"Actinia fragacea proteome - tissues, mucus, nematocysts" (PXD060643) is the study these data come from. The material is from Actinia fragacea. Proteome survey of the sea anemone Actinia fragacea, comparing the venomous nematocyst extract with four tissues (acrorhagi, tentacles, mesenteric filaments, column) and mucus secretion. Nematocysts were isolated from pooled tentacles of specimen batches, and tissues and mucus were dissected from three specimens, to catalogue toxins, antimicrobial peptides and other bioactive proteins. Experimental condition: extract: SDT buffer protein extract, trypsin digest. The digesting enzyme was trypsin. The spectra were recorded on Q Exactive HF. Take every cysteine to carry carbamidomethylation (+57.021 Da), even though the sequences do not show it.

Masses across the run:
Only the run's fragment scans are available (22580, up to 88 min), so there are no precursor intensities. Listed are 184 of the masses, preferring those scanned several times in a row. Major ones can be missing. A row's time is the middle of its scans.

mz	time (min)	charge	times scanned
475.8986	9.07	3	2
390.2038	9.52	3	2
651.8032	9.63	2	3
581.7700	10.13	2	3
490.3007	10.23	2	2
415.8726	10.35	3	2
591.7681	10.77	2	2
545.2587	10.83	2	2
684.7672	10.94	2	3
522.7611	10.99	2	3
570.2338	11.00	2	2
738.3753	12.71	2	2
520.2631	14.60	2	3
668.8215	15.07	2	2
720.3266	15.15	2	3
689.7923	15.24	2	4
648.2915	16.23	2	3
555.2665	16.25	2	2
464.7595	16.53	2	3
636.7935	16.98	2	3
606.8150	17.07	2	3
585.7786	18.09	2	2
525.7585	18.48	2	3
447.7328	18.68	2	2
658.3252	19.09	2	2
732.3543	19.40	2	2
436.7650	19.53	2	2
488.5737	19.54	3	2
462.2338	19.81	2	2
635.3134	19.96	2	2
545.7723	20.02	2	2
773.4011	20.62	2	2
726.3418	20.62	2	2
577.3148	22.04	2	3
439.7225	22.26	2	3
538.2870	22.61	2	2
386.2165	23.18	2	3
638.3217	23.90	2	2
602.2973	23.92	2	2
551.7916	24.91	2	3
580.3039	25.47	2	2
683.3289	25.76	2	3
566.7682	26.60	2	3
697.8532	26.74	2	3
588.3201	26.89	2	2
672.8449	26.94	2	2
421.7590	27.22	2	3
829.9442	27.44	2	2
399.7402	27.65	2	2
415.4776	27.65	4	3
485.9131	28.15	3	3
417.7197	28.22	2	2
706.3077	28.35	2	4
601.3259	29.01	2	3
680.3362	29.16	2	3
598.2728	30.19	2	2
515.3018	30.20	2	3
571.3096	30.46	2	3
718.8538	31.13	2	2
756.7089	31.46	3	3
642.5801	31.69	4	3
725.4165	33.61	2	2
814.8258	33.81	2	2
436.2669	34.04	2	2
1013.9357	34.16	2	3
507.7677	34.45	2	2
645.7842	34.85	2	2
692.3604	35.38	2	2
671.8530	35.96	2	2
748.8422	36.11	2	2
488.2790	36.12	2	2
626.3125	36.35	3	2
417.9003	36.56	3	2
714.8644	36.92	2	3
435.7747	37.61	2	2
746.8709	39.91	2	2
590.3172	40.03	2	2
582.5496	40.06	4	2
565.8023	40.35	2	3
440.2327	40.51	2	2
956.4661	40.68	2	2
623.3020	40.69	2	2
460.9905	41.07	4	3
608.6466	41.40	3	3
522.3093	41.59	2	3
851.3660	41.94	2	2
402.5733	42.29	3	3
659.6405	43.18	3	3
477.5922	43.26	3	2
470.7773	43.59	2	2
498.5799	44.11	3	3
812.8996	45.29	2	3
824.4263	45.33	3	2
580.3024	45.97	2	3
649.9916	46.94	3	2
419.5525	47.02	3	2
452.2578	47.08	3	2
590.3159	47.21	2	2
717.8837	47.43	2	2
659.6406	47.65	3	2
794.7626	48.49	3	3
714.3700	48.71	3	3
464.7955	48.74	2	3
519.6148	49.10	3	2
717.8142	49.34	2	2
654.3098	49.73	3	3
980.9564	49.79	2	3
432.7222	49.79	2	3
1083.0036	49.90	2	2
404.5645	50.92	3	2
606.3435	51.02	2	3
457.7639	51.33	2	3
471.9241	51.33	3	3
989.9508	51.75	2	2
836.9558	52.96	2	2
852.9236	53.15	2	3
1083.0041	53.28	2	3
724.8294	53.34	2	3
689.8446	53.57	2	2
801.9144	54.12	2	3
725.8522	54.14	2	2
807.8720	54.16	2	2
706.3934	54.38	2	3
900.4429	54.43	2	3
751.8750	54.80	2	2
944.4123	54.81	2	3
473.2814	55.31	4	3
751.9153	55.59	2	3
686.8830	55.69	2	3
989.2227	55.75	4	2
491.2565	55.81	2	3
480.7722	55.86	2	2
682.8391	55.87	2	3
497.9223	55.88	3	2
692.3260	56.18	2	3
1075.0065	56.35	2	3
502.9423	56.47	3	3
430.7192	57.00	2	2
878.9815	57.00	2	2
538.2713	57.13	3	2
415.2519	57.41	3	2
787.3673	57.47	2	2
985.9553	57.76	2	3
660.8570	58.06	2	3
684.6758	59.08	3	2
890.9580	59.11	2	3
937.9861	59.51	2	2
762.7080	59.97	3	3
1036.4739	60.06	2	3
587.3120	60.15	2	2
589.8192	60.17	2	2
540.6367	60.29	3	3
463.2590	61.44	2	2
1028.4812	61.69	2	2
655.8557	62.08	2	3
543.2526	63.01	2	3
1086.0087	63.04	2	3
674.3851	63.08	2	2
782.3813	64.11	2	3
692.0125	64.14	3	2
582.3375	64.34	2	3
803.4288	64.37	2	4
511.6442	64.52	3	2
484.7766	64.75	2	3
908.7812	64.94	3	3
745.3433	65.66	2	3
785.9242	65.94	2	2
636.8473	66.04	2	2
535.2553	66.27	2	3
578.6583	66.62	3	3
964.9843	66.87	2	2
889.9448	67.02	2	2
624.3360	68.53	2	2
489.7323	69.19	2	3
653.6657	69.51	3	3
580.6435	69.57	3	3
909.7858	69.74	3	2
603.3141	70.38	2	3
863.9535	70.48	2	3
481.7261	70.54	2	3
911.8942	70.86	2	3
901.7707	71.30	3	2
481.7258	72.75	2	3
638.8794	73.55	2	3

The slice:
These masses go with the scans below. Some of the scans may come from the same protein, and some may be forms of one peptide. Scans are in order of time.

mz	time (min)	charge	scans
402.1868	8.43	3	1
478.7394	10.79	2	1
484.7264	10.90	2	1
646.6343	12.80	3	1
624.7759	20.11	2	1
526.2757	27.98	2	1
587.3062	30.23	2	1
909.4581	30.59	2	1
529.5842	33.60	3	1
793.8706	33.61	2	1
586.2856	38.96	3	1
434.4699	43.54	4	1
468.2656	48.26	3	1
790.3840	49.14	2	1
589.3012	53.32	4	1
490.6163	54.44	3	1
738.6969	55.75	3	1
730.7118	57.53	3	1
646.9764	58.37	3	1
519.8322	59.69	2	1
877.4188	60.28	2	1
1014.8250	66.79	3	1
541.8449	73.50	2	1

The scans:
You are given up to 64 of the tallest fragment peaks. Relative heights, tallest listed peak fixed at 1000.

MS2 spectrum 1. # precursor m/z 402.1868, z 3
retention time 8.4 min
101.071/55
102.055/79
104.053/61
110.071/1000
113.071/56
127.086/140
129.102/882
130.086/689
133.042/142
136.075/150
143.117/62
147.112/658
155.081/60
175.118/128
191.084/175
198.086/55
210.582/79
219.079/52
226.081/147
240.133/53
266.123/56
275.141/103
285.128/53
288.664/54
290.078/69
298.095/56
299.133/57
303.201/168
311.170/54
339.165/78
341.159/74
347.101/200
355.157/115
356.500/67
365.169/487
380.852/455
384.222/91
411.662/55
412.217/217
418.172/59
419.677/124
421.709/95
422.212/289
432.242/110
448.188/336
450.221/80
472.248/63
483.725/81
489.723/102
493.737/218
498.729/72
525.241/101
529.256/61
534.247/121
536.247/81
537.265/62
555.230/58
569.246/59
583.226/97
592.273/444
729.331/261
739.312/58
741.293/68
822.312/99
Peaks accounted for:
- y1, 147.11
- y3, 303.20
- y4, 432.24
- y5, 592.27
- y6, 729.33
- y6^2+, 365.17
- y7^2+, 421.71
- y8^2+, 450.22
- y9^2+, 493.74
- y10^2+, 529.26
- b2, 219.08
- y1-H2O, 129.10
- y1-NH3, 130.09
- b2-CH4SO, 155.08
- b4-CH4SO, 299.13
- b5-CH4SO, 412.22
- a2, 191.08
- precursor-CH4SO^3+, 380.85
- internal CE, 290.08
- internal HC, 298.10
- internal CEG, 347.10
- imm(E), 102.06
- imm(M), 104.05
- imm(H), 110.07
- imm(C(cam)), 133.04
Candidate: M(+15.99)ASGIHCEGVK [secure]
From: Profilin (LOC116295971, A0A6P8HWP0, Actinia tenebrosa)

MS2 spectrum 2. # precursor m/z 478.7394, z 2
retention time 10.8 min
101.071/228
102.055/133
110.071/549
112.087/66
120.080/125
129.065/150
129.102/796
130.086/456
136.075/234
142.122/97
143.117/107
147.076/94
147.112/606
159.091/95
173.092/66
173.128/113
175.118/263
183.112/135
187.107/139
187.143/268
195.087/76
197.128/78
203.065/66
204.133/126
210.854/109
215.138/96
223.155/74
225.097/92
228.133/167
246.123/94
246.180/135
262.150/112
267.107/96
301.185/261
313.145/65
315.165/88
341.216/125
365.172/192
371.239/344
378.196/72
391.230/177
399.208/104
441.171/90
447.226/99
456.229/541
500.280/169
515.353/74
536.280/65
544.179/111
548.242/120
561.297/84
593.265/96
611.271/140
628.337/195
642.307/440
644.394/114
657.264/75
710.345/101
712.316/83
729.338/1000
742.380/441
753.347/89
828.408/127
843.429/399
Peaks accounted for:
- y1, 175.12
- y2, 262.15
- y3, 399.21
- y4, 456.23
- y5, 642.31
- y6, 729.34
- y6^2+, 365.17
- y7, 828.41
- b2, 129.07
- b3, 228.13
- b4, 315.17
- y5-NH3^2+, 313.15
- y6-NH3, 712.32
- a2, 101.07
- imm(H), 110.07
- imm(R-NH3), 112.09
- imm(W), 159.09
Candidate: GAVSWGHSR [secure]
From: a variant or close relative of Chymotrypsinogen B-like (LOC116307993, A0A6P8J8U4, Actinia tenebrosa)

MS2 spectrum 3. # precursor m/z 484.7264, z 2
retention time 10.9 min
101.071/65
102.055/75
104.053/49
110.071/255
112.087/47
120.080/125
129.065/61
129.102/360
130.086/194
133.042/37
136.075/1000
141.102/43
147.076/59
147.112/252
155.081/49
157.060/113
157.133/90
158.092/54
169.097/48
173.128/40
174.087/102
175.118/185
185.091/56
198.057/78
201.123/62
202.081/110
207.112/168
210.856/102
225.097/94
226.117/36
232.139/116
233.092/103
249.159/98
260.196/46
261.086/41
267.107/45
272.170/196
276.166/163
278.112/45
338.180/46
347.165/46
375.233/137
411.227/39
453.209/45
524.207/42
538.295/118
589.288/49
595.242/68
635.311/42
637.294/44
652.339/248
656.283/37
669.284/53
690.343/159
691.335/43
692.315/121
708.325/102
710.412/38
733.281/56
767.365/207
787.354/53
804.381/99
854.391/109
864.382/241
Peaks accounted for:
- y1, 175.12
- y2, 276.17
- y3, 375.23
- y4, 538.30
- y5, 652.34
- y6, 767.37
- y7, 854.39
- b2, 202.08
- y1-NH3, 158.09
- y5-NH3, 635.31
- a2, 174.09
- imm(R-NH3), 112.09
- imm(Y), 136.08
Candidate: NSDNYVTR [secure]
From: Calcium-binding protein 39-like (LOC116294103, A0A6P8HMB5, Actinia tenebrosa)

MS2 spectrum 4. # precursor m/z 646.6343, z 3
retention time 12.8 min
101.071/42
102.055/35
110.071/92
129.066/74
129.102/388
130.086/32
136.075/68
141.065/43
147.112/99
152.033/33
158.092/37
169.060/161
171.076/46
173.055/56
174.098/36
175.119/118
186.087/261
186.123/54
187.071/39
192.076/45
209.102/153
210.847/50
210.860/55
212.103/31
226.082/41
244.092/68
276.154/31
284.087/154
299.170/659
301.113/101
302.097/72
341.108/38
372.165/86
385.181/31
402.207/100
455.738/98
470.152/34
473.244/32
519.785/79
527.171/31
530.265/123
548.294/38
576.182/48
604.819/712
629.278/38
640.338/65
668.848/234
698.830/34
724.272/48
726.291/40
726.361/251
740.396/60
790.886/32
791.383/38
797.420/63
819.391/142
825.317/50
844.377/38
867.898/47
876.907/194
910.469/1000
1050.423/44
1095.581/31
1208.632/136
Peaks accounted for:
- y1, 175.12
- y4, 402.21
- y5, 473.24
- y6, 530.27
- y8, 740.40
- y9, 797.42
- y10, 910.47
- y10^2+, 455.74
- y11^2+, 519.79
- y12, 1095.58
- y12^2+, 548.29
- y13, 1208.63
- y13^2+, 604.82
- y14^2+, 640.34
- y15^2+, 668.85
- y16^2+, 726.36
- y17^2+, 790.89
- y18^2+, 819.39
- y19^2+, 876.91
- b2, 186.09
- b3, 301.11
- y4-NH3, 385.18
- y19-H2O^2+, 867.90
- b2-NH3, 169.06
- b3-NH3, 284.09
- b4-NH3, 341.11
- b5-NH3, 470.15
- a2, 158.09
- internal GA, 129.07
- internal P(+15.99)G, 171.08
- internal DG, 173.06
- internal GK, 186.12
- internal GE, 187.07
- internal QD, 244.09
- internal P(+15.99)GK, 299.17
- internal DGE, 302.10
- imm(Q), 101.07
- imm(E), 102.06
- y17^2+ 13C, 791.38
Candidate: GQDGEDGAP(+15.99)GKP(+15.99)GPIGAP(+15.99)GGR [favoured]
From: Collagen alpha-1(I) chain-like (LOC116308258, A0A6P8J9T5, Actinia tenebrosa), if the peptide is right

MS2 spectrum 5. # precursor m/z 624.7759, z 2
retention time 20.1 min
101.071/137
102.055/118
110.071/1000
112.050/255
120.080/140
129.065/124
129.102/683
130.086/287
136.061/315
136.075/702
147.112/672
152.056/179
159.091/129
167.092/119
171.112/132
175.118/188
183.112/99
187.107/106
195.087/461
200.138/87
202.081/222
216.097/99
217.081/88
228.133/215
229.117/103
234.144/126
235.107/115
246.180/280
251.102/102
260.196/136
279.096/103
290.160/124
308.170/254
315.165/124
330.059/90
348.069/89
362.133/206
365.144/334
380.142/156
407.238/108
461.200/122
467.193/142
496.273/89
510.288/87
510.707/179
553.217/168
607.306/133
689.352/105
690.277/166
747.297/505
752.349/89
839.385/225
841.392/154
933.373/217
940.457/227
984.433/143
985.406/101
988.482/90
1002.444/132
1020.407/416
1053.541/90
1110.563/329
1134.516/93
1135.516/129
Peaks accounted for:
- y1, 175.12
- y4, 553.22
- y5, 690.28
- y6, 747.30
- y7, 933.37
- y7^2+, 467.19
- y8, 1020.41
- y8^2+, 510.71
- b2, 129.07
- b3, 228.13
- b4, 315.17
- y6-H2O^2+, 365.14
- a2, 101.07
- a3, 200.14
- imm(H), 110.07
- imm(W), 159.09
Candidate: GAVSWGHSMCR picked at isotope +1 [secure]
From: Chymotrypsinogen B-like (LOC116307993, A0A6P8J8U4, Actinia tenebrosa)

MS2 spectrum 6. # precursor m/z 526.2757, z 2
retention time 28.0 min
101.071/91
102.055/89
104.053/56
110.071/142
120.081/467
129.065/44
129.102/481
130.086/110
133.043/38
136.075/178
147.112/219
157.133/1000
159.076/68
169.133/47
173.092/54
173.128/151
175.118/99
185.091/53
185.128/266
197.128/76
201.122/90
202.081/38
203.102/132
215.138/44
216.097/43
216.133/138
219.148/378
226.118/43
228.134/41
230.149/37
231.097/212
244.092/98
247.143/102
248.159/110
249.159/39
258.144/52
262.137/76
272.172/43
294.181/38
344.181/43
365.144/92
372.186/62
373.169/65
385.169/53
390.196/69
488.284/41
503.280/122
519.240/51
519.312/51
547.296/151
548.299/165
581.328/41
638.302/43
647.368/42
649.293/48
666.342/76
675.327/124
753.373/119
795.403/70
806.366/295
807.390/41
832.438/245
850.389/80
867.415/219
Peaks accounted for:
- y1, 147.11
- y2, 262.14
- y3, 390.20
- y4, 503.28
- y5, 666.34
- y6, 753.37
- y7, 867.42
- b2, 185.13
- y1-H2O, 129.10
- y1-NH3, 130.09
- y3-H2O, 372.19
- y3-NH3, 373.17
- y7-NH3, 850.39
- a2, 157.13
- internal NSY, 365.14
- imm(Q), 101.07
- imm(Y), 136.08
Candidate: ALNSYLQDK [secure]
From: Elongation factor 1-beta (LOC116294457, A0A6P8HZ19, Actinia tenebrosa)

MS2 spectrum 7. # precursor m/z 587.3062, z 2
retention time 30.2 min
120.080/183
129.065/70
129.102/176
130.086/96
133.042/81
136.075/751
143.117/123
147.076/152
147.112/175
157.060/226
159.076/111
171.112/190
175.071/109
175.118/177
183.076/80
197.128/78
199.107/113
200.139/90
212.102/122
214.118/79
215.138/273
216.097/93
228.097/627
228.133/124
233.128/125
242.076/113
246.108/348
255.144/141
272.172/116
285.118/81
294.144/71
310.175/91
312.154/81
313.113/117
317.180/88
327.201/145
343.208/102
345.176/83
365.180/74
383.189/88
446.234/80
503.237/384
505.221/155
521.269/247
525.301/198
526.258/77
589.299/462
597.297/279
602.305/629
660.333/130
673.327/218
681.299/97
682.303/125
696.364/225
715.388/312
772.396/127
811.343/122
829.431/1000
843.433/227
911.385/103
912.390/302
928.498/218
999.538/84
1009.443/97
Peaks accounted for:
- y1, 175.12
- y2, 272.17
- y3, 343.21
- y4, 503.24
- y5, 602.31
- y6, 715.39
- y7, 829.43
- y8, 928.50
- y9, 999.54
- b2, 175.07
- b3, 246.11
- b4, 345.18
- y2-NH3, 255.14
- b2-H2O, 157.06
- b3-H2O, 228.10
- a2, 147.08
- a4, 317.18
- internal VNL, 327.20
- imm(C(cam)), 133.04
Candidate: SSAVNLVCAPR [secure]
From: Chymotrypsinogen B-like (LOC116307993, A0A6P8J8U4, Actinia tenebrosa)

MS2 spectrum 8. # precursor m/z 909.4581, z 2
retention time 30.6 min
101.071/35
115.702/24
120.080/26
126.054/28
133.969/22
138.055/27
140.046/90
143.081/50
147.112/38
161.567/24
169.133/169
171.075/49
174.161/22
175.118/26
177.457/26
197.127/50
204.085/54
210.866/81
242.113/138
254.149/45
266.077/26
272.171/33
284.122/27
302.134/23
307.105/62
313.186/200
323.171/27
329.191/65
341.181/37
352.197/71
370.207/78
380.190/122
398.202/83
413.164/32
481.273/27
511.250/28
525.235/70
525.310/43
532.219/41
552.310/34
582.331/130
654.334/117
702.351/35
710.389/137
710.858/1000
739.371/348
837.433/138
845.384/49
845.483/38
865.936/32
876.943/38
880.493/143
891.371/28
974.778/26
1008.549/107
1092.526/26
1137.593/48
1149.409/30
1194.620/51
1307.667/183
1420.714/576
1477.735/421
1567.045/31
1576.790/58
Peaks accounted for:
- y1, 175.12
- y2, 272.17
- y3, 329.19
- y5, 525.31
- y6, 582.33
- y7, 710.39
- y9, 880.49
- y10, 1008.55
- y11, 1137.59
- y12, 1194.62
- y13, 1307.67
- y13^2+, 654.33
- y14, 1420.71
- y14^2+, 710.86
- y15, 1477.74
- y15^2+, 739.37
- y16, 1576.79
- y17^2+, 837.43
- y18^2+, 865.94
- b3, 242.11
- b4, 341.18
- b5, 398.20
- b6, 511.25
- y14-NH3^2+, 702.35
- b4-H2O, 323.17
- b5-H2O, 380.19
- a4, 313.19
- a5, 370.21
- internal GP(+15.99)-CO, 143.08
- internal PV-CO, 169.13
- internal GP(+15.99), 171.08
- internal PV, 197.13
- internal GPV, 254.15
- internal GP(+15.99)P(+15.99), 284.12
- internal P(+15.99)P(+15.99)GE, 413.16
- imm(Q), 101.07
Candidate: SGPVGP(+15.99)P(+15.99)GEQGIQGPVGPR [probable]
From: Collagen alpha-1(I) chain-like (LOC116308258, A0A6P8J9T5, Actinia tenebrosa)

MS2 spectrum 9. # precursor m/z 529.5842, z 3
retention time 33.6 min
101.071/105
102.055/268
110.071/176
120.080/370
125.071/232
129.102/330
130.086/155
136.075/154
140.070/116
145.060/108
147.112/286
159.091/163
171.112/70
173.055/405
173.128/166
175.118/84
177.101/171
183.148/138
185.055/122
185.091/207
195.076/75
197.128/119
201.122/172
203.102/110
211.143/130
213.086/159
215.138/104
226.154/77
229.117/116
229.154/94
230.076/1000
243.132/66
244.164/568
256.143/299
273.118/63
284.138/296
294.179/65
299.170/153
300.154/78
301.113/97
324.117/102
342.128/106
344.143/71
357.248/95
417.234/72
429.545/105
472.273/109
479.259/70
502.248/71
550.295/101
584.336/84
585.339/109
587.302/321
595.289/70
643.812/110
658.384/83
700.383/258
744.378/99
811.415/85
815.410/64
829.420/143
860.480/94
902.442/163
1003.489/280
Peaks accounted for:
- y1, 147.11
- y2, 294.18
- y4, 479.26
- y5, 550.30
- y7, 744.38
- y8, 815.41
- y9, 902.44
- y10, 1003.49
- y10^2+, 502.25
- y11^2+, 595.29
- y12^2+, 643.81
- b2, 173.06
- b3, 230.08
- b4, 301.11
- y1-H2O, 129.10
- y1-NH3, 130.09
- a2, 145.06
- a4, 273.12
- imm(H), 110.07
- imm(F), 120.08
- imm(W), 159.09
Candidate: DGGAPWTSAGHANAFK [secure]
From: Profilin (LOC116295971, A0A6P8HWP0, Actinia tenebrosa)

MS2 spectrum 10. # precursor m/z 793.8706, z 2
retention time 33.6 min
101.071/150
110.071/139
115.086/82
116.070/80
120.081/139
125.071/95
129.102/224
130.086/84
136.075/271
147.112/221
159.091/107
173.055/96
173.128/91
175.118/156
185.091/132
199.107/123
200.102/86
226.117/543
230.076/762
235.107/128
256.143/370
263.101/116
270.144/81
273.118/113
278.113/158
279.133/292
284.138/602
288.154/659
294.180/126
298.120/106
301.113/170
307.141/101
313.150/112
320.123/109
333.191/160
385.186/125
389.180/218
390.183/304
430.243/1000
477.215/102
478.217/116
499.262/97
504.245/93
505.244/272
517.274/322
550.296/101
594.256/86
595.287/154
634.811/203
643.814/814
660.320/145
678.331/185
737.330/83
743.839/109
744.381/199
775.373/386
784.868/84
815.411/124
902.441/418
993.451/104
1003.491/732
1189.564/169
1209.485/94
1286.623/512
Same neutral mass as scan 9, at another charge and at about the same time. Recurring here: scan 9's y2, y5, y7, y8, y9, y10, y11^2+ and y12^2+.
Peaks accounted for:
- y1, 147.11
- y2, 294.18
- y5, 550.30
- y7, 744.38
- y8, 815.41
- y9, 902.44
- y10, 1003.49
- y11, 1189.56
- y11^2+, 595.29
- y12, 1286.62
- y12^2+, 643.81
- b2, 173.06
- b3, 230.08
- b4, 301.11
- y1-H2O, 129.10
- y1-NH3, 130.09
- y12-H2O^2+, 634.81
- a4, 273.12
- precursor-H2O^2+, 784.87
- internal GAP, 226.12
- internal PWT, 385.19
- imm(H), 110.07
- imm(F), 120.08
- imm(W), 159.09
Candidate: DGGAPWTSAGHANAFK [secure]
From: Profilin (LOC116295971, A0A6P8HWP0, Actinia tenebrosa)

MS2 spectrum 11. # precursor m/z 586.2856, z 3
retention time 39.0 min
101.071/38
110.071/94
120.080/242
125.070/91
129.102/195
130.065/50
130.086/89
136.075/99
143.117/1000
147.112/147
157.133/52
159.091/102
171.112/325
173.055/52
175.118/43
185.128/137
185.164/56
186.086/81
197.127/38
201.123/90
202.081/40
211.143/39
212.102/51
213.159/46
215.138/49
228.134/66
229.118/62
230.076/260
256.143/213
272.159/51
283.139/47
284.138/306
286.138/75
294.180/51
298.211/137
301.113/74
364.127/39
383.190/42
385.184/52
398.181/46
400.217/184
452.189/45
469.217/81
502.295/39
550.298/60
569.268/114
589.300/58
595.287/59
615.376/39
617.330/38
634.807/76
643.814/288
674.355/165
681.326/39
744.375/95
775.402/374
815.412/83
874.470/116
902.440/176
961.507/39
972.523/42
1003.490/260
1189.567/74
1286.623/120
Compared with scan 9, the neutral mass is about 170.10 Da heavier. Shared peaks include scan 9's y2, y5, y7, y8, y9, y10, y11^2+ and y12^2+.
Peaks accounted for:
- y1, 147.11
- y2, 294.18
- y5, 550.30
- y7, 744.38
- y8, 815.41
- y9, 902.44
- y10, 1003.49
- y11, 1189.57
- y11^2+, 595.29
- y12, 1286.62
- y12^2+, 643.81
- b2, 171.11
- b3, 286.14
- y1-H2O, 129.10
- y1-NH3, 130.09
- y12-H2O^2+, 634.81
- a2, 143.12
- internal DG, 173.06
- internal AN, 186.09
- internal LD-CO, 201.12
- internal LD, 229.12
- internal DGG, 230.08
- internal PW-CO, 256.14
- internal GGAP, 283.14
- internal PW, 284.14
- internal DGGA, 301.11
- internal PWT, 385.18
- imm(H), 110.07
- imm(F), 120.08
- imm(W), 159.09
Candidate: GLDGGAPWTSAGHANAFK [secure]
From: Profilin (LOC116295971, A0A6P8HWP0, Actinia tenebrosa)

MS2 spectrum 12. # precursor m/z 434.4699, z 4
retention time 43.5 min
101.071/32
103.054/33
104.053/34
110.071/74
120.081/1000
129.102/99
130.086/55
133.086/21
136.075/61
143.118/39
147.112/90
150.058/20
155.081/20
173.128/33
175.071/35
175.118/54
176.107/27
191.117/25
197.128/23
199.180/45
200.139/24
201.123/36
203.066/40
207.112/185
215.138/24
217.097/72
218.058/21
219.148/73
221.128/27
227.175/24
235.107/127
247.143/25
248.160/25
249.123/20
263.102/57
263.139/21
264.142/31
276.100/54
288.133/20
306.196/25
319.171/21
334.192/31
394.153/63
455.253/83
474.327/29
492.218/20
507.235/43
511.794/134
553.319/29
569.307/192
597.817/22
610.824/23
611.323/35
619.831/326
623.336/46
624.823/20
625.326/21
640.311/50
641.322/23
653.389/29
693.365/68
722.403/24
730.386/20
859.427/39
Peaks accounted for:
- y1, 175.12
- y3, 319.17
- y6, 640.31
- y8^2+, 455.25
- y9^2+, 511.79
- y10^2+, 569.31
- y11^2+, 619.83
- y12^2+, 693.37
- b2, 263.10
- y11-H2O^2+, 610.82
- y11-NH3^2+, 611.32
- a2, 235.11
- internal DS-CO, 175.07
- internal IL-CO, 199.18
- internal DS, 203.07
- internal FT-CO, 221.13
- internal IL, 227.18
- internal FT, 249.12
- imm(H), 110.07
- imm(F), 120.08
Candidate: FDSFTDILRPSHSGR [secure]
From: RNA-binding protein 25-like isoform X1 (LOC116300854, A0A6P8IG14, Actinia tenebrosa)

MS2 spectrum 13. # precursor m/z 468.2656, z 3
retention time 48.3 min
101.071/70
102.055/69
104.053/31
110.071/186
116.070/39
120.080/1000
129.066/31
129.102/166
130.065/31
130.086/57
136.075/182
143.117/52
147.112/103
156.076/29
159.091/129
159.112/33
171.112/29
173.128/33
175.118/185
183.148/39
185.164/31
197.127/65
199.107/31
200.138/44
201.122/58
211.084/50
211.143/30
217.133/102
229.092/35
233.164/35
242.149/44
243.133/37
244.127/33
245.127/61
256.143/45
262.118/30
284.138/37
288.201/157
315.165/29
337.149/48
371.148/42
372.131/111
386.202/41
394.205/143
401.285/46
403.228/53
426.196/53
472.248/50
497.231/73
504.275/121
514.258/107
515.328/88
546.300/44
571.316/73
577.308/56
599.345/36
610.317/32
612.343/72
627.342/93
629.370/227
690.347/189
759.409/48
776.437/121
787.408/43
Peaks accounted for:
- y1, 175.12
- y2, 288.20
- y3, 401.29
- y4, 515.33
- y5, 629.37
- y6, 776.44
- b2, 244.13
- b3, 315.17
- b4, 386.20
- b5, 514.26
- b6, 627.34
- y5-NH3, 612.34
- y6-NH3, 759.41
- b5-NH3, 497.23
- b6-NH3, 610.32
- a6, 599.35
- internal NN, 229.09
- internal QI, 242.15
- internal FN, 262.12
- imm(Q), 101.07
- imm(F), 120.08
Candidate: KDAAQIFNNILR [secure]
From: Calcium-binding protein 39-like (LOC116294103, A0A6P8HMB5, Actinia tenebrosa)

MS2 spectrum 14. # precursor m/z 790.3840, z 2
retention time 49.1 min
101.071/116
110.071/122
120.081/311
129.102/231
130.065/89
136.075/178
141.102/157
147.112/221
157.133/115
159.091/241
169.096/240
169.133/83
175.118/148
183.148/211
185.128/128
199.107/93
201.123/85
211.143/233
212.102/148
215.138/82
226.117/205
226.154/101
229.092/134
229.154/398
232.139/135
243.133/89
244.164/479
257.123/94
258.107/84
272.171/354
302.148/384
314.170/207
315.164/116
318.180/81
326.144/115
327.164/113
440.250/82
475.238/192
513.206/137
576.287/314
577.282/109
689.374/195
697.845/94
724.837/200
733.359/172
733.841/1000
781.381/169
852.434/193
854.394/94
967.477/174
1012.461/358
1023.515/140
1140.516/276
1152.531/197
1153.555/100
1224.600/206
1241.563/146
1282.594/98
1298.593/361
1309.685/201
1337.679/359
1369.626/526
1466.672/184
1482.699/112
Peaks accounted for:
- y1, 175.12
- y2, 232.14
- y4, 475.24
- y5, 576.29
- y6, 689.37
- y7, 852.43
- y8, 1012.46
- y9, 1140.52
- y10, 1241.56
- y11, 1298.59
- y12, 1369.63
- y13, 1466.67
- y13^2+, 733.84
- b2, 211.14
- b5, 440.25
- y13-H2O^2+, 724.84
- a2, 183.15
- precursor-H2O^2+, 781.38
- internal PA-CO, 141.10
- internal PA, 169.10
- internal IT, 215.14
- internal PAG, 226.12
- internal PAGT, 327.16
- imm(Q), 101.07
- imm(Y), 136.08
- imm(W), 159.09
Candidate: IPAGTQCYITGWGR [probable]
From: Chymotrypsinogen B-like (LOC116307993, A0A6P8J8U4, Actinia tenebrosa)

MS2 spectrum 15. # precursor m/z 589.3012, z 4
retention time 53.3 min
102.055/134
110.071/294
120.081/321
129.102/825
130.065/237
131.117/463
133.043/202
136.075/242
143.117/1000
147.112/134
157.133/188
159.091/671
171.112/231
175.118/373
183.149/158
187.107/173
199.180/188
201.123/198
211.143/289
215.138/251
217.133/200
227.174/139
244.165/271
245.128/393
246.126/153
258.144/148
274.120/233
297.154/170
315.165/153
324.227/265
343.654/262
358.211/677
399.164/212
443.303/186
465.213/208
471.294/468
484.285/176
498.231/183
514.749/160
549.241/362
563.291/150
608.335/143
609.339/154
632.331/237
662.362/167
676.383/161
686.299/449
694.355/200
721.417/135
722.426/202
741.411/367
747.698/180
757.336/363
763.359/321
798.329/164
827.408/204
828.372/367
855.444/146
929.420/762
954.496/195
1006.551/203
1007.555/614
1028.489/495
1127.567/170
Peaks accounted for:
- y1, 175.12
- y4, 549.24
- y5, 686.30
- y5^2+, 343.65
- y6, 757.34
- y7, 828.37
- y8, 929.42
- y8^2+, 465.21
- y9, 1028.49
- y9^2+, 514.75
- y13^2+, 763.36
- y14^2+, 827.41
- y19^3+, 694.36
- y20^3+, 747.70
- b2, 274.12
- a2, 246.13
- internal GSL, 258.14
- internal GGSL, 315.17
- internal PDW, 399.16
- internal PDWV, 498.23
- imm(H), 110.07
- imm(C(cam)), 133.04
- imm(W), 159.09
Candidate: ICGGSLIKPDWVVTAAHCVDR [secure]
From: a variant or close relative of Chymotrypsinogen B-like (LOC116307993, A0A6P8J8U4, Actinia tenebrosa)

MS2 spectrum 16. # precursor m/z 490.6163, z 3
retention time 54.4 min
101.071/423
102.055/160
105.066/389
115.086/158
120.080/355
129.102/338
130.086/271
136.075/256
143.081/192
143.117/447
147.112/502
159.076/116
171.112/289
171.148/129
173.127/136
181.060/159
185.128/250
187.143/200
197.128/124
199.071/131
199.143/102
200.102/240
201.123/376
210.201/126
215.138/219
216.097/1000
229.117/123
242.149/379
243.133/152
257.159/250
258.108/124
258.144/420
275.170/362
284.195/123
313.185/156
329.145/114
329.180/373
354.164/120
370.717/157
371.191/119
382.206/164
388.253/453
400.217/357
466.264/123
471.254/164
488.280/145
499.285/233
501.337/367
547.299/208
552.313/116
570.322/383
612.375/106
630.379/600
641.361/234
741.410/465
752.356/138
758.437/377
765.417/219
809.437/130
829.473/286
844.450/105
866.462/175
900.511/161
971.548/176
Peaks accounted for:
- y1, 147.11
- y2, 275.17
- y3, 388.25
- y4, 501.34
- y5, 630.38
- y6, 758.44
- y7, 829.47
- y8, 900.51
- y9, 971.55
- b2, 216.10
- b3, 329.18
- b4, 400.22
- b5, 499.29
- b6, 570.32
- b7, 641.36
- y1-H2O, 129.10
- y1-NH3, 130.09
- y2-H2O, 257.16
- y2-NH3, 258.14
- y6-NH3, 741.41
- y6-H2O^2+, 370.72
- b2-NH3, 199.07
- b4-H2O, 382.21
- b6-H2O, 552.31
- internal AA-CO, 115.09
- internal AA, 143.08
- internal AV-CO, 143.12
- internal AV, 171.11
- internal IA, 185.13
- internal AQ, 200.10
- internal EL-CO, 215.14
- internal QI, 242.15
- internal EL, 243.13
- internal QE, 258.11
- internal IAV, 284.20
- internal QIA, 313.19
- internal AQE, 329.15
- internal QEL, 371.19
- imm(Q), 101.07
- imm(E), 102.06
Candidate: SQIAVAAAQELLQK [secure]
From: Mitochondrial import inner membrane translocase subunit (LOC116303944, A0A6P8IT84, Actinia tenebrosa)

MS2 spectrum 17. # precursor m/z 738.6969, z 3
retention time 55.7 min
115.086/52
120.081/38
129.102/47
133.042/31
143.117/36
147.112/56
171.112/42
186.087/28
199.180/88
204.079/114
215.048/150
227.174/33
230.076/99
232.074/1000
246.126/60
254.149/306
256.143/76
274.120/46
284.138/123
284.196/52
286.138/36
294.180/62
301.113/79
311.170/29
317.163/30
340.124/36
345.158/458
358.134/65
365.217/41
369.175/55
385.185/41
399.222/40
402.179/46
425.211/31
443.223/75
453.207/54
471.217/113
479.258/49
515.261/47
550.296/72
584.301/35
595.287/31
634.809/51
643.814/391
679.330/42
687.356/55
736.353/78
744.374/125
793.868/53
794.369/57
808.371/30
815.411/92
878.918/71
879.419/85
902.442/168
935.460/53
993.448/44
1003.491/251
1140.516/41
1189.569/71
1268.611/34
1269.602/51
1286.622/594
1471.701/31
Against scan 11, the neutral mass is about 457.23 Da heavier. The peaks in common include that scan's y7, y8, y9, y10, y11, y11^2+, y12 and y12^2+.
Peaks accounted for:
- y1, 147.11
- y2, 294.18
- y3, 365.22
- y4, 479.26
- y5, 550.30
- y6, 687.36
- y7, 744.37
- y8, 815.41
- y9, 902.44
- y10, 1003.49
- y11, 1189.57
- y11^2+, 595.29
- y12, 1286.62
- y12^2+, 643.81
- y13^2+, 679.33
- y15, 1471.70
- y15^2+, 736.35
- y16^2+, 793.87
- y18^2+, 878.92
- y19^2+, 935.46
- b2, 232.07
- b3, 345.16
- b5, 515.26
- y1-H2O, 129.10
- y12-H2O, 1268.61
- y12-NH3, 1269.60
- y12-H2O^2+, 634.81
- a2, 204.08
- a3, 317.16
- internal IG-CO, 143.12
- internal IG, 171.11
- internal AN, 186.09
- internal II-CO, 199.18
- internal II, 227.17
- internal DGG, 230.08
- internal CI-CO, 246.13
- internal PW-CO, 256.14
- internal CI, 274.12
- internal PW, 284.14
- internal IIG, 284.20
- internal GLD, 286.14
- internal DGGA, 301.11
- internal PWT, 385.19
- internal IGLD, 399.22
- imm(F), 120.08
- imm(C(cam)), 133.04
- y16^2+ 13C, 794.37
- y18^2+ 13C, 879.42
Candidate: ACIIGLDGGAPWTSAGHANAFK [secure]
From: Profilin (LOC116295971, A0A6P8HWP0, Actinia tenebrosa)

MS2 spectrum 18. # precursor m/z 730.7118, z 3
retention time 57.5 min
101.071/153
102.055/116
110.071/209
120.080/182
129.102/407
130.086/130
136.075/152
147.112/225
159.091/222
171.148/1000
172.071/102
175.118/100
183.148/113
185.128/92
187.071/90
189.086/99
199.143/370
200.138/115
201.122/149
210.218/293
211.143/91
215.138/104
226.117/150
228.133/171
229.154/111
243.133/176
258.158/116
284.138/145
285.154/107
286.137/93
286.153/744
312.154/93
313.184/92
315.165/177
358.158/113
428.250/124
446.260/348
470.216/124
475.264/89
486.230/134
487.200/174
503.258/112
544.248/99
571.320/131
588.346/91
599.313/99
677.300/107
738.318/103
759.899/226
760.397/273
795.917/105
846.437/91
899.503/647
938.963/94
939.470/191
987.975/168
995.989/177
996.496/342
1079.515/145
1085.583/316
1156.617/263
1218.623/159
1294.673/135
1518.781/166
Peaks accounted for:
- y1, 175.12
- y7, 899.50
- y8, 1085.58
- y9, 1156.62
- y12, 1518.78
- y12^2+, 759.90
- y16^2+, 938.96
- y17^2+, 995.99
- b2, 199.14
- b3, 313.18
- a2, 171.15
- internal WPW, 470.22
- imm(Q), 101.07
- imm(E), 102.06
- imm(H), 110.07
- imm(W), 159.09
- y12^2+ 13C, 760.40
- y16^2+ 13C, 939.47
- y17^2+ 13C, 996.50
Candidate: VVNGETAPQHAWPWQISLR picked at isotope +1 [probable]
From: Chymotrypsinogen B-like (LOC116307993, A0A6P8J8U4, Actinia tenebrosa)

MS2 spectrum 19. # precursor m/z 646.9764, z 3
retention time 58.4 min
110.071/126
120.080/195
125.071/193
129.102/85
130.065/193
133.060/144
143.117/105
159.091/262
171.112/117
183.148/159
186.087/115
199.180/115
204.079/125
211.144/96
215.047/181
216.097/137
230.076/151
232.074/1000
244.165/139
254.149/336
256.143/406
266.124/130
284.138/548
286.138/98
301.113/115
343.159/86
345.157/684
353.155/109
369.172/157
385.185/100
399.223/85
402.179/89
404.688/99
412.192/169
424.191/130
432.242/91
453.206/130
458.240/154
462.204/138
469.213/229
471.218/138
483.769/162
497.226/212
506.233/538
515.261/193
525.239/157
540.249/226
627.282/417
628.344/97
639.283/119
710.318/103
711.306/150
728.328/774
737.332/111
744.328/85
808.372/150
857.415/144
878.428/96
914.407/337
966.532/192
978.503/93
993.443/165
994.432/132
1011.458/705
Compared with scan 17, this peptide measures about 275.16 Da lighter. Shared peaks include scan 17's b2, b3 and b5. Shifted by that mass: that scan's y6 to 412.19 (y4 here), y7 to 469.21 (y5 here), y8 to 540.25 (y6 here), y9 to 627.28 (y7 here), y10 to 728.33 (y8 here).
Peaks accounted for:
- y4, 412.19
- y5, 469.21
- y6, 540.25
- y7, 627.28
- y8, 728.33
- y9, 914.41
- y10, 1011.46
- y10^2+, 506.23
- b2, 232.07
- b3, 345.16
- b4, 458.24
- b5, 515.26
- b6, 628.34
- b9, 857.42
- y2-H2O, 186.09
- y8-H2O, 710.32
- y8-NH3, 711.31
- y10-H2O, 993.44
- y10-NH3, 994.43
- y10-H2O^2+, 497.23
- a2, 204.08
- internal IG-CO, 143.12
- internal IG, 171.11
- internal SAG, 216.10
- internal DGG, 230.08
- internal PW-CO, 256.14
- internal AGH, 266.12
- internal PW, 284.14
- internal GLD, 286.14
- internal DGGA, 301.11
- internal GLDG, 343.16
- internal SAGH, 353.16
- internal PWT, 385.19
- internal IGLD, 399.22
- imm(H), 110.07
- imm(W), 159.09
Candidate: ACIIGLDGGAPWTSAGHANA [secure]
From: Profilin (LOC116295971, A0A6P8HWP0, Actinia tenebrosa)

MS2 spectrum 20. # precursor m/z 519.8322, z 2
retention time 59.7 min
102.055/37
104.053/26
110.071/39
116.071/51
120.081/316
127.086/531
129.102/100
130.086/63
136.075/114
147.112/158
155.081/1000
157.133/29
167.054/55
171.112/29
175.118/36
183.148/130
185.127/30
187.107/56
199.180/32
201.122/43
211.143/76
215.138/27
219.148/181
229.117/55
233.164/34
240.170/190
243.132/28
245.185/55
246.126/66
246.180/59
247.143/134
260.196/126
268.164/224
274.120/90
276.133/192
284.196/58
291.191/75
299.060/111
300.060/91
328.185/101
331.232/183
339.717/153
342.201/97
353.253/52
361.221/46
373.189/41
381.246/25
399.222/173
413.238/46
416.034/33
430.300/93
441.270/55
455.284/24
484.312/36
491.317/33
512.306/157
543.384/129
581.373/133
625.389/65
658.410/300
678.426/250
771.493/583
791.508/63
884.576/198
Peaks accounted for:
- y1, 147.11
- y2, 260.20
- y3, 331.23
- y4, 430.30
- y5, 543.38
- y6, 658.41
- y7, 771.49
- y8, 884.58
- y9^2+, 491.32
- b2, 155.08
- b3, 268.16
- b4, 381.25
- y1-H2O, 129.10
- y1-NH3, 130.09
- a2, 127.09
- a3, 240.17
- a4, 353.25
- internal AL-CO, 157.13
- internal VA, 171.11
- internal PI-CO, 183.15
- internal AL, 185.13
- internal LD-CO, 201.12
- internal PI, 211.14
- internal LD, 229.12
- internal IVA, 284.20
- internal DIV, 328.19
- internal ILD, 342.20
- internal DIVA, 399.22
- internal LDIV, 441.27
- internal ILDI, 455.28
Candidate: GPILDIVALK [secure]
From: U1 small nuclear ribonucleoprotein A-like isoform X1 (LOC116308596, A0A6P8J5F7, Actinia tenebrosa)

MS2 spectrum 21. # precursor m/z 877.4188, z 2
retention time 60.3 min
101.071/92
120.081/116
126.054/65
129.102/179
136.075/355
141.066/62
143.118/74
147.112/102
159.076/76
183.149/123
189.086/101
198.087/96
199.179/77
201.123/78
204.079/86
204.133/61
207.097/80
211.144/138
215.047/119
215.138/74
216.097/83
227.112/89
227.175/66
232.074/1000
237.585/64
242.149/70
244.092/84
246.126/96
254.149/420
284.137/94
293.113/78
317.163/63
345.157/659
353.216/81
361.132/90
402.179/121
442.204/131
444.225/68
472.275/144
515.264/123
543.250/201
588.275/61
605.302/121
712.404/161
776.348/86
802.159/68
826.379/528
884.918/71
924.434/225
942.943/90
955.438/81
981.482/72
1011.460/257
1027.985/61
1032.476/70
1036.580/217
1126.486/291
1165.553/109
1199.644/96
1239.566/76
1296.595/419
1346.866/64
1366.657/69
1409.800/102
Compared with scan 19, the neutral mass is about 185.08 Da lighter. Shared peaks include that scan's b2, b3 and b5. Moved by the same mass: that scan's y4 to 227.11 (y2 here), y5 to 284.14 (y3 here), y7 to 442.20 (y5 here), y8 to 543.25 (y6 here), y10 to 826.38 (y8 here).
Peaks accounted for:
- y2, 227.11
- y3, 284.14
- y5, 442.20
- y6, 543.25
- y8, 826.38
- y11, 1011.46
- y12, 1126.49
- y13, 1239.57
- y14, 1296.60
- b2, 232.07
- b3, 345.16
- b5, 515.26
- a2, 204.08
- a3, 317.16
- internal SA-H2O, 141.07
- internal SA, 159.08
- internal TS, 189.09
- internal SAG-H2O, 198.09
- internal II-CO, 199.18
- internal SAG, 216.10
- internal II, 227.18
- internal CIIG, 444.23
Candidate: ACIIGLDGGAPWTSAGHA [secure]
From: Profilin (LOC116295971, A0A6P8HWP0, Actinia tenebrosa)

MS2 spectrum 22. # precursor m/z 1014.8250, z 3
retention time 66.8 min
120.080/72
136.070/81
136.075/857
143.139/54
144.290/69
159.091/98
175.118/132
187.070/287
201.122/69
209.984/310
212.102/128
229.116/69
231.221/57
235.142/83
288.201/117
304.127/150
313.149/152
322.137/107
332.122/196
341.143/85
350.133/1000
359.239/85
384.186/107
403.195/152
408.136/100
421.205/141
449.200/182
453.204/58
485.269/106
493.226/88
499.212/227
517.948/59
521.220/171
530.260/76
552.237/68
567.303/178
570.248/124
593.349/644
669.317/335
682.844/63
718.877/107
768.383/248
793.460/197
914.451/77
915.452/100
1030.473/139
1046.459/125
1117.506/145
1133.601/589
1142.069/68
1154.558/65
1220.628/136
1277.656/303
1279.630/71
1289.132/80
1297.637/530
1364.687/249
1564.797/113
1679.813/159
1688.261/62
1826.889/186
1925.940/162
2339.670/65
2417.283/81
Peaks accounted for:
- y1, 175.12
- y2, 288.20
- y3, 359.24
- y5, 593.35
- y7, 793.46
- y10, 1133.60
- y10^2+, 567.30
- y11, 1220.63
- y12, 1277.66
- y13, 1364.69
- y13^2+, 682.84
- y15, 1564.80
- y16, 1679.81
- y17, 1826.89
- y18, 1925.94
- y25^2+, 1297.64
- b2, 187.07
- b3, 350.13
- b4, 449.20
- b11, 1117.51
- y25-NH3^2+, 1289.13
- b3-H2O, 332.12
- a3, 322.14
- a4, 421.21
- internal SL, 201.12
- internal PN, 212.10
- internal PSQ, 313.15
- internal PNE, 341.14
- internal PSQA, 384.19
- internal PSQAD, 499.21
- internal PSQADA, 570.25
- imm(F), 120.08
- imm(Y), 136.08
Candidate: EGYVPSQADAVVFDSLSGSPNESLPHALR [probable]
From: Elongation factor 1-beta (LOC116294457, A0A6P8HZ19, Actinia tenebrosa)

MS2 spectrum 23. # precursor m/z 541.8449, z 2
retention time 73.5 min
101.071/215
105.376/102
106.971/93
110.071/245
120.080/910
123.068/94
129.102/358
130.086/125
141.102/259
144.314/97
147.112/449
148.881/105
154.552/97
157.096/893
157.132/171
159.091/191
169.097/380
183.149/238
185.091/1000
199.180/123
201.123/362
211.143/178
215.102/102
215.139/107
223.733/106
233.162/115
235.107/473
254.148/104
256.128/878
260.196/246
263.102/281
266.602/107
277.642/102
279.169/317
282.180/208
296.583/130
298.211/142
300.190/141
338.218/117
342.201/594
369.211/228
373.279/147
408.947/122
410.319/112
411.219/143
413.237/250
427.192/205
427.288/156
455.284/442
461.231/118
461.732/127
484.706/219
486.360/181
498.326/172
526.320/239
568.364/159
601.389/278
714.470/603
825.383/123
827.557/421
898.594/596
Peaks accounted for:
- y1, 147.11
- y2, 260.20
- y3, 373.28
- y4, 486.36
- y5, 601.39
- y6, 714.47
- y7, 827.56
- y8, 898.59
- y9^2+, 498.33
- b2, 185.09
- b3, 256.13
- b4, 369.21
- y1-H2O, 129.10
- y1-NH3, 130.09
- a2, 157.10
- internal PAI, 282.18
- internal AIL, 298.21
- internal ILD, 342.20
- internal AILD, 413.24
- internal ILDI, 455.28
Candidate: SPAILDILLK [secure]
From: Calcium-binding protein 39-like (LOC116294103, A0A6P8HMB5, Actinia tenebrosa)

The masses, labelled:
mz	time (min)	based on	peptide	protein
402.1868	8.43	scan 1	M(+15.99)ASGIHCEGVK	Profilin (A0A6P8HWP0)
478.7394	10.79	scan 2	GAVSWGHSR	a variant or close relative of Chymotrypsinogen B-like (A0A6P8J8U4)
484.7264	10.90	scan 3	NSDNYVTR	Calcium-binding protein 39-like (A0A6P8HMB5)
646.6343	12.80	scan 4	GQDGEDGAP(+15.99)GKP(+15.99)GPIGAP(+15.99)GGR (uncertain)	Collagen alpha-1(I) chain-like (A0A6P8J9T5), if the peptide is right
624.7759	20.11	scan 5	GAVSWGHSMCR picked at isotope +1	Chymotrypsinogen B-like (A0A6P8J8U4)
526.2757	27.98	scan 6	ALNSYLQDK	Elongation factor 1-beta (A0A6P8HZ19)
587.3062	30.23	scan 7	SSAVNLVCAPR	Chymotrypsinogen B-like (A0A6P8J8U4)
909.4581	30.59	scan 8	SGPVGP(+15.99)P(+15.99)GEQGIQGPVGPR	Collagen alpha-1(I) chain-like (A0A6P8J9T5)
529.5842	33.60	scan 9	DGGAPWTSAGHANAFK	Profilin (A0A6P8HWP0)
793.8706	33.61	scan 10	DGGAPWTSAGHANAFK	Profilin (A0A6P8HWP0)
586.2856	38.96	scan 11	GLDGGAPWTSAGHANAFK	Profilin (A0A6P8HWP0)
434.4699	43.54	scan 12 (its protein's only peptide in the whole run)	FDSFTDILRPSHSGR	RNA-binding protein 25-like isoform X1 (A0A6P8IG14) (rests on one peptide)
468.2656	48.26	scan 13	KDAAQIFNNILR	Calcium-binding protein 39-like (A0A6P8HMB5)
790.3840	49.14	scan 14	IPAGTQCYITGWGR	Chymotrypsinogen B-like (A0A6P8J8U4)
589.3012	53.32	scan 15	ICGGSLIKPDWVVTAAHCVDR	a variant or close relative of Chymotrypsinogen B-like (A0A6P8J8U4)
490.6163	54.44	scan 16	SQIAVAAAQELLQK	Mitochondrial import inner membrane translocase subunit (A0A6P8IT84)
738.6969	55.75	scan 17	ACIIGLDGGAPWTSAGHANAFK	Profilin (A0A6P8HWP0)
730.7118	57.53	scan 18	VVNGETAPQHAWPWQISLR picked at isotope +1	Chymotrypsinogen B-like (A0A6P8J8U4)
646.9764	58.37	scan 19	ACIIGLDGGAPWTSAGHANA	Profilin (A0A6P8HWP0)
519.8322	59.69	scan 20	GPILDIVALK	U1 small nuclear ribonucleoprotein A-like isoform X1 (A0A6P8J5F7)
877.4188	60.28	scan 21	ACIIGLDGGAPWTSAGHA	Profilin (A0A6P8HWP0)
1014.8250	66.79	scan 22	EGYVPSQADAVVFDSLSGSPNESLPHALR	Elongation factor 1-beta (A0A6P8HZ19)
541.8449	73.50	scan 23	SPAILDILLK	Calcium-binding protein 39-like (A0A6P8HMB5)

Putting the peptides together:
- Scans 1, 9, 10, 11, 17, 19 and 21: 6 peptides of Profilin (LOC116295971, A0A6P8HWP0, Actinia tenebrosa). These scans cover residues 26-47 and 69-79 of its 140 residues.
- Scans 2, 5, 7, 14, 15 and 18: 6 peptides of Chymotrypsinogen B-like (LOC116307993, A0A6P8J8U4, Actinia tenebrosa) or of its close relatives.
- Scans 3, 13 and 23: 3 peptides of Calcium-binding protein 39-like (LOC116294103, A0A6P8HMB5, Actinia tenebrosa). These scans cover residues 95-106, 218-225 and 287-296 of its 335 residues.
- Scans 6 and 22: 2 peptides of Elongation factor 1-beta (LOC116294457, A0A6P8HZ19, Actinia tenebrosa). These scans cover residues 14-22 and 26-54 of its 226 residues.